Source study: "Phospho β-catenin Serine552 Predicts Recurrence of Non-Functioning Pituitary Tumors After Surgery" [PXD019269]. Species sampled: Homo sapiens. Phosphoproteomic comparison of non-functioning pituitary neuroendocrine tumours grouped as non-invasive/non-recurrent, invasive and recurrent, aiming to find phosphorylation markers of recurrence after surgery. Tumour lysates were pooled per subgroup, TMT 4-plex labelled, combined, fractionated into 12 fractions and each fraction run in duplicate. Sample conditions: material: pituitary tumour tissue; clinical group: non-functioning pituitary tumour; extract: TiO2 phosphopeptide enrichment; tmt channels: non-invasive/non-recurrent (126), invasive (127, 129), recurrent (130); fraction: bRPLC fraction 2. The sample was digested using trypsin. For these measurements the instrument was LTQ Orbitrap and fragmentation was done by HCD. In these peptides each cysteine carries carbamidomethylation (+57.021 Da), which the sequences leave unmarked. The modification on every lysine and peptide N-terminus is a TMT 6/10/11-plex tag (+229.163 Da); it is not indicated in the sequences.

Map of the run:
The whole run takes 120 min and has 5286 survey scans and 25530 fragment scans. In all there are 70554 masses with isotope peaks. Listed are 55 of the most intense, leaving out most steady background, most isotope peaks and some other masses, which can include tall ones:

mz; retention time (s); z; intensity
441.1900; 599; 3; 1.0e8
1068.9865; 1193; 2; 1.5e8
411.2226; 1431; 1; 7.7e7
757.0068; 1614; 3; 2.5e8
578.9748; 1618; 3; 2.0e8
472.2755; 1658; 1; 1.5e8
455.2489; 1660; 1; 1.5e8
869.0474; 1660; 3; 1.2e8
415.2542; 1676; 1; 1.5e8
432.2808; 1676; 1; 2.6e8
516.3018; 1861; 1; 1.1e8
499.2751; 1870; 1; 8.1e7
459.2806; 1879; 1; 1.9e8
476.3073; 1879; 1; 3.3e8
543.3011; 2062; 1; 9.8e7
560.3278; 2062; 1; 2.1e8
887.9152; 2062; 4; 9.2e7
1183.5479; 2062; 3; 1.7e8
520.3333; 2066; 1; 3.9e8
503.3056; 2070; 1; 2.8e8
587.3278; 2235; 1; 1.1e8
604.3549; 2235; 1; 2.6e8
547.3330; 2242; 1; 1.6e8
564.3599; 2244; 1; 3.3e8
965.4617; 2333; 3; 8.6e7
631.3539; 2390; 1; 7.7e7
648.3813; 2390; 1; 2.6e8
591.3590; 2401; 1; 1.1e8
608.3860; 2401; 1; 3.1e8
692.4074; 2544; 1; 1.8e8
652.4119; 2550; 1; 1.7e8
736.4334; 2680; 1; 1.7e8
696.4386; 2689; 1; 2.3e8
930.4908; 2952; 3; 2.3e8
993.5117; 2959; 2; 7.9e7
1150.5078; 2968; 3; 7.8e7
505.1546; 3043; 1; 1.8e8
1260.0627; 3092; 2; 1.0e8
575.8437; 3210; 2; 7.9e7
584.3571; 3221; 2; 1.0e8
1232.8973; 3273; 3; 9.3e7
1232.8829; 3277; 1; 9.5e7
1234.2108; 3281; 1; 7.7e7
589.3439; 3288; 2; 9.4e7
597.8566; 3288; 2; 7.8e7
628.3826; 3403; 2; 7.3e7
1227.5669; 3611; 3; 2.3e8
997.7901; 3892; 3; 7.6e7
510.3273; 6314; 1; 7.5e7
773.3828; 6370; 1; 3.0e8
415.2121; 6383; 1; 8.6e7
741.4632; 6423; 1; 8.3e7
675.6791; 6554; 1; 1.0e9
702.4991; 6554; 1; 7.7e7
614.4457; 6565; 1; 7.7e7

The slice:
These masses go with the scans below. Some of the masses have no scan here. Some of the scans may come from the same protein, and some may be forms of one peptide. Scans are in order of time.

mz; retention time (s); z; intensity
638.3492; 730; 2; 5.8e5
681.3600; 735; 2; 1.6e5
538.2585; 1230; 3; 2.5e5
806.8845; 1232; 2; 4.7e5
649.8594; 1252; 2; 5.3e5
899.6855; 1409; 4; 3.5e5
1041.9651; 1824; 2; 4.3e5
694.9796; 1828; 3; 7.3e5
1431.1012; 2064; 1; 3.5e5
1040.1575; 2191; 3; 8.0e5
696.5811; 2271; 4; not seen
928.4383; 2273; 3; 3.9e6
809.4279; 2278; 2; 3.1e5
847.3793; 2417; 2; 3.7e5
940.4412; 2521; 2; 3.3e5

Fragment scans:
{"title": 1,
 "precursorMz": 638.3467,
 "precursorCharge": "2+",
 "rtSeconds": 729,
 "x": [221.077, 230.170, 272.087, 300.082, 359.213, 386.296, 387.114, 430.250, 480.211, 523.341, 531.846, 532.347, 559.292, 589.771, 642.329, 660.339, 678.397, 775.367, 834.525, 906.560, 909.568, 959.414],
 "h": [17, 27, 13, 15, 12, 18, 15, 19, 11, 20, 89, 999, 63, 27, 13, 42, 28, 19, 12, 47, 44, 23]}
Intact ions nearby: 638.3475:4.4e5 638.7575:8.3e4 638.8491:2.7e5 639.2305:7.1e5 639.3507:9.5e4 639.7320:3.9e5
Interpretation: EESLGEARR (about even); else EAETQAEIR (less likely)
The fragments do not clearly separate these candidates.
From: Spectrin beta chain, non-erythrocytic 2 (SPTBN2, O15020), if the peptide is right
Peak annotations for the leading candidate:
| m/z | ion |
|---|---|
| 359.213 | b1 |
| 230.170 | intact tag |

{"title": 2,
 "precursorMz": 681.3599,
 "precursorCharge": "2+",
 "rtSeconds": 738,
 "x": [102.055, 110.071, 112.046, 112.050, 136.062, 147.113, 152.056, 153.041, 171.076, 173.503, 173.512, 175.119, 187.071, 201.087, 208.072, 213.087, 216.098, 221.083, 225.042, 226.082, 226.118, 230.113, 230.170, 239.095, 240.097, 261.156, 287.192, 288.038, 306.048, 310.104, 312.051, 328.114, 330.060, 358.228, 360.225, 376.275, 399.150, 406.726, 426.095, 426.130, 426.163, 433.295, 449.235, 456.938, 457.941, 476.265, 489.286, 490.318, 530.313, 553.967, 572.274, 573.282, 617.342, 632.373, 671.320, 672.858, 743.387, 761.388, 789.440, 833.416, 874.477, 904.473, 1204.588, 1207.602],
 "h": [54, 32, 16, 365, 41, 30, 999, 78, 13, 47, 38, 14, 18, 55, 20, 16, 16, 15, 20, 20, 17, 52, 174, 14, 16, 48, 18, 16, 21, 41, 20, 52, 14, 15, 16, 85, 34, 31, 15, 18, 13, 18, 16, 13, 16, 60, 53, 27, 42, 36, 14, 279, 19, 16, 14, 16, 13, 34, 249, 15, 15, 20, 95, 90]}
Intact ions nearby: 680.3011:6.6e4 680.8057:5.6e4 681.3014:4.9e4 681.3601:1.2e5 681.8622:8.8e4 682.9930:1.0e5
Interpretation: GGGGDGGGQGGK (almost certain)
From: RNA 2'-O-methyltransferase FBLL1 (FBLL1, A6NHQ2)
Peak annotations:
| m/z | ion |
|---|---|
| 376.275 | y1 |
| 433.295 | y2 |
| 490.318 | y3 |
| 789.440 | y7 |
| 904.473 | y8 |
| 287.192 | b1 |
| 573.282 | b5 |
| 230.170 | intact tag |

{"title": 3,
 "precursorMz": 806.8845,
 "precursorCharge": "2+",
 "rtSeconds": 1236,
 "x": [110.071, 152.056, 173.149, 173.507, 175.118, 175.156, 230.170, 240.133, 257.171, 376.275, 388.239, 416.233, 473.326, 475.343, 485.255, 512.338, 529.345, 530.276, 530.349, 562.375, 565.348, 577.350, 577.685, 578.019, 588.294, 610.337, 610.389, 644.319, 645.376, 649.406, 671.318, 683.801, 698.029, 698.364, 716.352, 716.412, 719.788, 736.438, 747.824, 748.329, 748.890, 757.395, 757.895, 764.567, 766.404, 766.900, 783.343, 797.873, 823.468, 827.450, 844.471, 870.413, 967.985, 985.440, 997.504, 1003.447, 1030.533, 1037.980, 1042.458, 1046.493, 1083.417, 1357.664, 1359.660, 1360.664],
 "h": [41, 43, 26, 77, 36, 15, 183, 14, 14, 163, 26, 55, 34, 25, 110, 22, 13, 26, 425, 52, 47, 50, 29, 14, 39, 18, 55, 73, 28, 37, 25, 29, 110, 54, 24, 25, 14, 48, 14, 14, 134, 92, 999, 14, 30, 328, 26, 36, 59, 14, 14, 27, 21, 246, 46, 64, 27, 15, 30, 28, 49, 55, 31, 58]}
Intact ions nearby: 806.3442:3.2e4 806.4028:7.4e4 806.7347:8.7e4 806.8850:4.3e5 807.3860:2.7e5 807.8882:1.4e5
Interpretation: GES(ph)GEQADGPK (almost certain)
From: Receptor-type tyrosine-protein phosphatase N2 (PTPRN2, Q92932)
Peak annotations:
| m/z | ion |
|---|---|
| 376.275 | y1 |
| 473.326 | y2 |
| 530.349 | y3 |
| 645.376 | y4 |
| 716.412 | y5 |
| 844.471 | y6 |
| 1030.533 | y8 |
| 416.233 | b2 |
| 1083.417 | b8 |
| 512.338 | y3-H2O |
| 827.450 | y6-NH3 |
| 485.255 | b3-H3PO4 |
| 671.318 | b5-H3PO4 |
| 870.413 | b7-H3PO4 |
| 985.440 | b8-H3PO4 |
| 1042.458 | b9-H3PO4 |
| 388.239 | a2 |
| 757.895 | precursor-H3PO4++ |
| 797.873 | precursor-H2O++ |
| 230.170 | intact tag |

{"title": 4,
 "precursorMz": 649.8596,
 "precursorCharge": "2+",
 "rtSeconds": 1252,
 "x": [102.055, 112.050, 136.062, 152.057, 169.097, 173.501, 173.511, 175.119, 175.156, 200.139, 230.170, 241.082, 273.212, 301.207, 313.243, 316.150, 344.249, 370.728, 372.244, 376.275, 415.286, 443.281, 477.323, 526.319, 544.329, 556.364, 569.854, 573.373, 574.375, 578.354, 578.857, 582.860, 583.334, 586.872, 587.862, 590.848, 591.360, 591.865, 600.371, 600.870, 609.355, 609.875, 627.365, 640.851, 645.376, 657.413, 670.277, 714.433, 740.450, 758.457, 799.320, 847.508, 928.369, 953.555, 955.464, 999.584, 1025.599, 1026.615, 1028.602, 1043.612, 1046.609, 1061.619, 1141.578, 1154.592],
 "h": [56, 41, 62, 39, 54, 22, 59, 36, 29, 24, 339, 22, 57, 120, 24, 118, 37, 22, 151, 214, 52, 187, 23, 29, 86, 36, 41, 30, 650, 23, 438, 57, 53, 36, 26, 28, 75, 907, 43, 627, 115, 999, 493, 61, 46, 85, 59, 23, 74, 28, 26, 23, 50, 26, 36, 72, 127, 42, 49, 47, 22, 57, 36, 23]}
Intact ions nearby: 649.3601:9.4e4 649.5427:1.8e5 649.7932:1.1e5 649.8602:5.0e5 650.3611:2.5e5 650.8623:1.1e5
Interpretation: AAATT(ph)PTK (almost certain)
From: Isoform 2 of Synaptopodin (SYNPO, Q8N3V7-2) (or a close relative)
Peak annotations:
| m/z | ion |
|---|---|
| 376.275 | y1 |
| 477.323 | y2 |
| 574.375 | y3 |
| 301.207 | b1 |
| 372.244 | b2 |
| 443.281 | b3 |
| 544.329 | b4 |
| 556.364 | y3-H2O |
| 657.413 | y4-H3PO4 |
| 758.457 | y5-H3PO4 |
| 526.319 | b4-H2O |
| 627.365 | b5-H3PO4 |
| 273.212 | a1 |
| 344.249 | a2 |
| 415.286 | a3 |
| 600.870 | precursor-H3PO4++ |
| 640.851 | precursor-H2O++ |
| 230.170 | intact tag |

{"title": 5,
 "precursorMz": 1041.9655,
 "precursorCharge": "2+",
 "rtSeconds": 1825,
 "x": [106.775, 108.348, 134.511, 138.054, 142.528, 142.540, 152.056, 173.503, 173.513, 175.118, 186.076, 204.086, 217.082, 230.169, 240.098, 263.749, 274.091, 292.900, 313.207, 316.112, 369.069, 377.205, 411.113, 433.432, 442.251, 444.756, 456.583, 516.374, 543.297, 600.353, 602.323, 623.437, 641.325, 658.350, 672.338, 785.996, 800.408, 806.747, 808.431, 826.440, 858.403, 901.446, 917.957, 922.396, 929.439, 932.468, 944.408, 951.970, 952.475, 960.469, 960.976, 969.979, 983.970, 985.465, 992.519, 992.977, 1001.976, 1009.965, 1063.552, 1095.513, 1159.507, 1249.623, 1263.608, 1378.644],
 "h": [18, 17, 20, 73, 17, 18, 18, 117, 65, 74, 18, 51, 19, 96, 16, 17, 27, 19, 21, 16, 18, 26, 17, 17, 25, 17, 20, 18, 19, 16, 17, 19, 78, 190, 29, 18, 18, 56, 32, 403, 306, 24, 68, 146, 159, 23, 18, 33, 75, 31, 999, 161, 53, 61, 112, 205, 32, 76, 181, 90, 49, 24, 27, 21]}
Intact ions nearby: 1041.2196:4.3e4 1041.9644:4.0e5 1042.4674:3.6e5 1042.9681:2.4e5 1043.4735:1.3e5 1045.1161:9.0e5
Interpretation: M(ox)ETEADAPS(ph)PAPSLGER (almost certain)
From: Isoform 3 of Chromodomain-helicase-DNA-binding protein 3 (CHD3, Q12873-3) (or a close relative)
Peak annotations:
| m/z | ion |
|---|---|
| 175.118 | y1 |
| 658.350 | y6 |
| 826.440 | y8 |
| 377.205 | b1 |
| 922.396 | b6 |
| 641.325 | y6-NH3 |
| 808.431 | y8-H2O |
| 992.519 | y10-H3PO4 |
| 1063.552 | y11-H3PO4 |
| 1249.623 | y13-H3PO4 |
| 1378.644 | y14-H3PO4 |
| 442.251 | b2-CH4SO |
| 543.297 | b3-CH4SO |
| 672.338 | b4-CH4SO |
| 858.403 | b6-CH4SO |
| 929.439 | b7-CH4SO |
| 1159.507 | b9-H3PO4 |
| 992.977 | precursor-H3PO4++ |
| 1009.965 | precursor-CH4SO++ |
| 316.112 | internal-EAD |
| 230.169 | intact tag |

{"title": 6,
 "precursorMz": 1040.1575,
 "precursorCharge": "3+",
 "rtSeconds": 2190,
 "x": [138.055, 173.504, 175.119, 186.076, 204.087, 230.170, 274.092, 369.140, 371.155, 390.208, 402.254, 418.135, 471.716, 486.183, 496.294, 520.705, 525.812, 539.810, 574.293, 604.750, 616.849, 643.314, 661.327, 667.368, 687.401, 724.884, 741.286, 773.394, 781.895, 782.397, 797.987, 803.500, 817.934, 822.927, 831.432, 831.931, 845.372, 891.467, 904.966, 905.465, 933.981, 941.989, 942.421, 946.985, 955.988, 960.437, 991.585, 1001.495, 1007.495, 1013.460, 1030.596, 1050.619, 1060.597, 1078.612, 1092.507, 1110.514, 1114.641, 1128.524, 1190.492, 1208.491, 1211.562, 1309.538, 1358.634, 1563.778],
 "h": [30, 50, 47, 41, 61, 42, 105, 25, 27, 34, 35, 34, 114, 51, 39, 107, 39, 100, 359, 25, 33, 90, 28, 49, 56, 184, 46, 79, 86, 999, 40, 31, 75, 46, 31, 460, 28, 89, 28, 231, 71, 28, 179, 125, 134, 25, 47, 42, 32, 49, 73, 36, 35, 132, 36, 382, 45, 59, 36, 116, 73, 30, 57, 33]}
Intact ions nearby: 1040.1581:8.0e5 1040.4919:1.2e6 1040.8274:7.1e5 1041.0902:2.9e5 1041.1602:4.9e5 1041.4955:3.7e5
Interpretation: SKETSSPGTDDVFTPAPSDS(ph)PSSQR (highly likely)
From: Sodium/hydrogen exchanger 1 (SLC9A1, P19634)
Peak annotations:
| m/z | ion |
|---|---|
| 175.119 | y1 |
| 390.208 | y3 |
| 574.293 | y5 |
| 741.286 | y6 |
| 520.705 | y9++ |
| 1208.491 | y11 |
| 604.750 | y11++ |
| 1309.538 | y12 |
| 803.500 | b3 |
| 402.254 | b3++ |
| 991.585 | b5 |
| 496.294 | b5++ |
| 1078.612 | b6 |
| 539.810 | b6++ |
| 616.849 | b8++ |
| 667.368 | b9++ |
| 724.884 | b10++ |
| 1563.778 | b11 |
| 782.397 | b11++ |
| 831.931 | b12++ |
| 905.465 | b13++ |
| 955.988 | b14++ |
| 643.314 | y6-H3PO4 |
| 845.372 | y8-H3PO4 |
| 942.421 | y9-H3PO4 |
| 471.716 | y9-H3PO4++ |
| 1013.460 | y10-H3PO4 |
| 1110.514 | y11-H3PO4 |
| 1190.492 | y11-H2O |
| 1211.562 | y12-H3PO4 |
| 1358.634 | y13-H3PO4 |
| 1060.597 | b6-H2O |
| 773.394 | b11-H2O++ |
| 822.927 | b12-H2O++ |
| 946.985 | b14-H2O++ |
| 1050.619 | a6 |
| 1007.495 | precursor-H3PO4+++ |
| 371.155 | internal-PGTD |
| 486.183 | internal-PGTDD |
| 230.170 | intact tag |

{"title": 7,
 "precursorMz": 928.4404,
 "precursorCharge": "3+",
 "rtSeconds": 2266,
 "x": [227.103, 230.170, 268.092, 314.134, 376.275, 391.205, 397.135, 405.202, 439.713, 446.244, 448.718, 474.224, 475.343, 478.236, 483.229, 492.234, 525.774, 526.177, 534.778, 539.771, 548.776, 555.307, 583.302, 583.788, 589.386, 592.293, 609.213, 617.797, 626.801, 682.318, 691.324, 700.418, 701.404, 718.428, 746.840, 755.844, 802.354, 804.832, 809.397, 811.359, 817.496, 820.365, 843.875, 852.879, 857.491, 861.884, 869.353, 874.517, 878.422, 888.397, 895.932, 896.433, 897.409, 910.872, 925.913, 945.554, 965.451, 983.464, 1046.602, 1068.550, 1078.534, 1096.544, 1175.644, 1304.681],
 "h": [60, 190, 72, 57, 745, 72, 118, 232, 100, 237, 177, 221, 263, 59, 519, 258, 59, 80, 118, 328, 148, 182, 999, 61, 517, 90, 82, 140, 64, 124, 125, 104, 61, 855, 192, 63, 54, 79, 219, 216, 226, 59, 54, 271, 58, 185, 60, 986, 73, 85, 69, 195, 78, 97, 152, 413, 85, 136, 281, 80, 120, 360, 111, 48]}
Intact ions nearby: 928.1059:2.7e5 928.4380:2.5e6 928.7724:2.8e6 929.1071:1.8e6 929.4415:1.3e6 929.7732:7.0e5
Interpretation: SEHPESSLSS(ph)EEETAGVENVK (highly likely)
From: Receptor-type tyrosine-protein phosphatase N2 (PTPRN2, Q92932)
Peak annotations:
| m/z | ion |
|---|---|
| 376.275 | y1 |
| 475.343 | y2 |
| 589.386 | y3 |
| 718.428 | y4 |
| 817.496 | y5 |
| 874.517 | y6 |
| 945.554 | y7 |
| 1046.602 | y8 |
| 1175.644 | y9 |
| 1304.681 | y10 |
| 446.244 | b2 |
| 583.302 | b3 |
| 809.397 | b5 |
| 405.202 | b5++ |
| 896.433 | b6 |
| 448.718 | b6++ |
| 983.464 | b7 |
| 492.234 | b7++ |
| 1096.544 | b8 |
| 548.776 | b8++ |
| 592.293 | b9++ |
| 804.832 | b12++ |
| 869.353 | b13++ |
| 700.418 | y4-H2O |
| 701.404 | y4-NH3 |
| 857.491 | y6-NH3 |
| 878.422 | b6-H2O |
| 439.713 | b6-H2O++ |
| 965.451 | b7-H2O |
| 483.229 | b7-H2O++ |
| 1078.534 | b8-H2O |
| 539.771 | b8-H2O++ |
| 626.801 | b10-H3PO4++ |
| 691.324 | b11-H3PO4++ |
| 755.844 | b12-H3PO4++ |
| 820.365 | b13-H3PO4++ |
| 910.872 | b14-H2O++ |
| 555.307 | a3 |
| 1068.550 | a8 |
| 227.103 | internal-PE |
| 314.134 | internal-PES |
| 230.170 | intact tag |

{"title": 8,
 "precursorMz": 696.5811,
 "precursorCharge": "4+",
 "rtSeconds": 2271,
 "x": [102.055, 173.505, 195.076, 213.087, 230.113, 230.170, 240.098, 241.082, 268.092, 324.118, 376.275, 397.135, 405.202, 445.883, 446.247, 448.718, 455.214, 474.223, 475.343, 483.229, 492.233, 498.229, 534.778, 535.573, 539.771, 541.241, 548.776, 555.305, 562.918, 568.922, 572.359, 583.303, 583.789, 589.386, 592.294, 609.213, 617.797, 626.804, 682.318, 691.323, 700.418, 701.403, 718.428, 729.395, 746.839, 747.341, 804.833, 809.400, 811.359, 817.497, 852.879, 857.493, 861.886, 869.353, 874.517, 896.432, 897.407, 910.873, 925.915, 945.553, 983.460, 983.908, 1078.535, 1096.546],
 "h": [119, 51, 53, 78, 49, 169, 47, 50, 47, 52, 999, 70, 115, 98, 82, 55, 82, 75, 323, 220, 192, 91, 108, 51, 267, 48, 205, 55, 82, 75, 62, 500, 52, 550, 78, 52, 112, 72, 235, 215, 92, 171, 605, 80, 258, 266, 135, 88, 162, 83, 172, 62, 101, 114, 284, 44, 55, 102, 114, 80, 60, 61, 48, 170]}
Same neutral mass as scan 7, in a different charge state and at about the same time. Shared peaks include scan 7's b13++, y1, y2, y3, y4, y5, y6 and y7.
Interpretation: SEHPESSLSS(ph)EEETAGVENVK (highly likely); else SEHPESSLS(ph)SEEETAGVENVK (less likely)
Positional isomers that this scan does not fully resolve.
From: Receptor-type tyrosine-protein phosphatase N2 (PTPRN2, Q92932)
Peak annotations for the leading candidate:
| m/z | ion |
|---|---|
| 376.275 | y1 |
| 475.343 | y2 |
| 589.386 | y3 |
| 718.428 | y4 |
| 817.497 | y5 |
| 874.517 | y6 |
| 945.553 | y7 |
| 446.247 | b2 |
| 583.303 | b3 |
| 809.400 | b5 |
| 405.202 | b5++ |
| 896.432 | b6 |
| 448.718 | b6++ |
| 983.460 | b7 |
| 492.233 | b7++ |
| 1096.546 | b8 |
| 548.776 | b8++ |
| 592.294 | b9++ |
| 804.833 | b12++ |
| 869.353 | b13++ |
| 983.908 | b16++ |
| 572.359 | y3-NH3 |
| 700.418 | y4-H2O |
| 701.403 | y4-NH3 |
| 857.493 | y6-NH3 |
| 483.229 | b7-H2O++ |
| 1078.535 | b8-H2O |
| 539.771 | b8-H2O++ |
| 626.804 | b10-H3PO4++ |
| 691.323 | b11-H3PO4++ |
| 910.873 | b14-H2O++ |
| 555.305 | a3 |
| 230.113 | internal-TAG |
| 102.055 | immonium E |
| 230.170 | intact tag |

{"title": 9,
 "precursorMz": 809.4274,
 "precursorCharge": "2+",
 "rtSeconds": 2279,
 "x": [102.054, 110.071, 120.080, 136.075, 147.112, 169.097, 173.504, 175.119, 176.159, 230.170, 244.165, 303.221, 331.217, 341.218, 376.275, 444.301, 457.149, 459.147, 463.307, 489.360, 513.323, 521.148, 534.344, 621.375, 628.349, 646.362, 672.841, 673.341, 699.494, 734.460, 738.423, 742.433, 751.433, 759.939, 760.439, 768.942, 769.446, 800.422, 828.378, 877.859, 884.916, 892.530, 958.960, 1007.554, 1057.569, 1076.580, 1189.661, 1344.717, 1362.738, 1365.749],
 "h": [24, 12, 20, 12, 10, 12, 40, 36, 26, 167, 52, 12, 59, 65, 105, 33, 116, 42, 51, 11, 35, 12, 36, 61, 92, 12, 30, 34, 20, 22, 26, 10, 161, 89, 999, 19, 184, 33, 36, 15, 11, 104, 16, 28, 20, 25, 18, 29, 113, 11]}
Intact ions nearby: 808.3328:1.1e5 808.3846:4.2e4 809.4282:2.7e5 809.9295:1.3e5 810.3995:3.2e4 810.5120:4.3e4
Interpretation: TIS(ph)DGTISASK (almost certain)
From: Formin-binding protein 1-like (FNBP1L, Q5T0N5)
Peak annotations:
| m/z | ion |
|---|---|
| 376.275 | y1 |
| 463.307 | y2 |
| 534.344 | y3 |
| 621.375 | y4 |
| 734.460 | y5 |
| 892.530 | y7 |
| 1007.554 | y8 |
| 331.217 | b1 |
| 444.301 | b2 |
| 1076.580 | y9-H3PO4 |
| 1189.661 | y10-H3PO4 |
| 513.323 | b3-H3PO4 |
| 628.349 | b4-H3PO4 |
| 1057.569 | b9-H3PO4 |
| 303.221 | a1 |
| 760.439 | precursor-H3PO4++ |
| 800.422 | precursor-H2O++ |
| 230.170 | intact tag |

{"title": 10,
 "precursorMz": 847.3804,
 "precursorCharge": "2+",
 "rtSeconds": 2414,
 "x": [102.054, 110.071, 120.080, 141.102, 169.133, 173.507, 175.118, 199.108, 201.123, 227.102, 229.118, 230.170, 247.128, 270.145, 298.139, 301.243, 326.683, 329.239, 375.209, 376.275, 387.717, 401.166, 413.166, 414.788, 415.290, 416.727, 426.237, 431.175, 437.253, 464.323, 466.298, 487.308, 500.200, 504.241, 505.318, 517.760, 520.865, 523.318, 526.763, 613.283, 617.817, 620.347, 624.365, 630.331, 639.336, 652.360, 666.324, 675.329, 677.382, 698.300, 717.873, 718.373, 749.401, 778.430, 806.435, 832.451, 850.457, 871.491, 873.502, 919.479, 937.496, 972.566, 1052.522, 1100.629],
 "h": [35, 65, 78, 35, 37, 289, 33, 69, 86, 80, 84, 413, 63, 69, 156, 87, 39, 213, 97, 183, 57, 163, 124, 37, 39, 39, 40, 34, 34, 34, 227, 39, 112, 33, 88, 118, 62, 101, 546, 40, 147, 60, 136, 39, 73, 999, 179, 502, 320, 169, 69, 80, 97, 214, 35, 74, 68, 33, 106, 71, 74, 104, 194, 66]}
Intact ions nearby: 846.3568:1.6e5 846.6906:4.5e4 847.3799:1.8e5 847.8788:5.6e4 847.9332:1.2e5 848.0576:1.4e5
Interpretation: VHGEPTSDLS(ph)DID (almost certain)
From: Bromodomain-containing protein 1 (BRD1, O95696)
Peak annotations:
| m/z | ion |
|---|---|
| 247.128 | y2 |
| 329.239 | b1 |
| 466.298 | b2 |
| 523.318 | b3 |
| 652.360 | b4 |
| 850.457 | b6 |
| 937.496 | b7 |
| 1052.522 | b8 |
| 526.763 | b8++ |
| 229.118 | y2-H2O |
| 431.175 | y4-H3PO4 |
| 832.451 | b6-H2O |
| 416.727 | b6-H2O++ |
| 919.479 | b7-H2O |
| 517.760 | b8-H2O++ |
| 617.817 | b10-H3PO4++ |
| 675.329 | b11-H3PO4++ |
| 301.243 | a1 |
| 624.365 | a4 |
| 199.108 | internal-PT |
| 227.102 | internal-EP |
| 401.166 | internal-PTSD |
| 102.054 | immonium E |
| 110.071 | immonium H |
| 230.170 | intact tag |

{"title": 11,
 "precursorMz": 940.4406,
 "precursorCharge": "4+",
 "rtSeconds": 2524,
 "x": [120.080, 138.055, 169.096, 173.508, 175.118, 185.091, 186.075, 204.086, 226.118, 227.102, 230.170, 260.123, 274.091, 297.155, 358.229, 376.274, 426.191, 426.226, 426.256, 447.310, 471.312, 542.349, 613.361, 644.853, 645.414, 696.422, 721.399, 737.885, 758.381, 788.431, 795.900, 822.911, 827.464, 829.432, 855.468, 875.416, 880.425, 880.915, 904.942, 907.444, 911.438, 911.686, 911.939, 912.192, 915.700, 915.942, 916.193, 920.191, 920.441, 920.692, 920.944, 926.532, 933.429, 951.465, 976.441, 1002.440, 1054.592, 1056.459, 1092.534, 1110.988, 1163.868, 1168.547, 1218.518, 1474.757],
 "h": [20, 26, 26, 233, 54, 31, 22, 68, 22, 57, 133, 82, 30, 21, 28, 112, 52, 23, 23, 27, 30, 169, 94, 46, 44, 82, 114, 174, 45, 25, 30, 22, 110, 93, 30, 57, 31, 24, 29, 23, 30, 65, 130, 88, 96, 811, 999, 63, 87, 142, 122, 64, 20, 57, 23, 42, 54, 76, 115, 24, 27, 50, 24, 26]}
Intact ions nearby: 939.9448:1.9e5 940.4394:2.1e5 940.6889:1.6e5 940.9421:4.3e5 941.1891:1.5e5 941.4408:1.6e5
Interpretation: GLMAGGRPEGQYS(ph)EDEDTDTDEYKEAK (highly likely)
From: Chaperone Ric-8A (RIC8A, Q9NPQ8)
Peak annotations:
| m/z | ion |
|---|---|
| 376.274 | y1 |
| 447.310 | y2 |
| 613.361 | y6++ |
| 721.399 | y8++ |
| 829.432 | y10++ |
| 951.465 | y12++ |
| 855.468 | b7-NH3 |
| 758.381 | b13-H3PO4++ |
| 1002.440 | b17-H3PO4++ |
| 1218.518 | b21-H3PO4++ |
| 915.942 | precursor-H3PO4++++ |
| 230.170 | intact tag |
| 916.193 | precursor-H3PO4++++ isotope |

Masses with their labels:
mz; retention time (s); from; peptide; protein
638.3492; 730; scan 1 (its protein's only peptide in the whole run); EESLGEARR (uncertain); SPTBN2, if the peptide is right (rests on one peptide)
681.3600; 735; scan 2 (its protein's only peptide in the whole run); GGGGDGGGQGGK; FBLL1 (rests on one peptide)
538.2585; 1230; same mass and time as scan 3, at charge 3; GES(ph)GEQADGPK; PTPRN2
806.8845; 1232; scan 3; GES(ph)GEQADGPK; PTPRN2
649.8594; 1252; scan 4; AAATT(ph)PTK; SYNPO (or a close relative)
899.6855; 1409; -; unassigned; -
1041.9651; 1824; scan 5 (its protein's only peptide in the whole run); M(ox)ETEADAPS(ph)PAPSLGER; CHD3 (or a close relative) (rests on one peptide)
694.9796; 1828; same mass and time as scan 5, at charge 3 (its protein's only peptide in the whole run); M(ox)ETEADAPS(ph)PAPSLGER; CHD3 (or a close relative) (rests on one peptide)
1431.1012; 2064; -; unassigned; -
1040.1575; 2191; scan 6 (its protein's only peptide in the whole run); SKETSSPGTDDVFTPAPSDS(ph)PSSQR; SLC9A1 (rests on one peptide)
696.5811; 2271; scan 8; SEHPESSLSS(ph)EEETAGVENVK (site uncertain); PTPRN2
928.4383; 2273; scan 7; SEHPESSLSS(ph)EEETAGVENVK; PTPRN2
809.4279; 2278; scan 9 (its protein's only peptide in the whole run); TIS(ph)DGTISASK; FNBP1L (rests on one peptide)
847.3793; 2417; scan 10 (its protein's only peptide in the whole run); VHGEPTSDLS(ph)DID; BRD1 (rests on one peptide)
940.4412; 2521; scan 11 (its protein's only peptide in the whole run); GLMAGGRPEGQYS(ph)EDEDTDTDEYKEAK; RIC8A (rests on one peptide)

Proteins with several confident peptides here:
- Scans 3, 7 and 8: 2 peptides of Receptor-type tyrosine-protein phosphatase N2 (PTPRN2, Q92932). These scans cover residues 358-368 and 428-448 of its 1015 residues.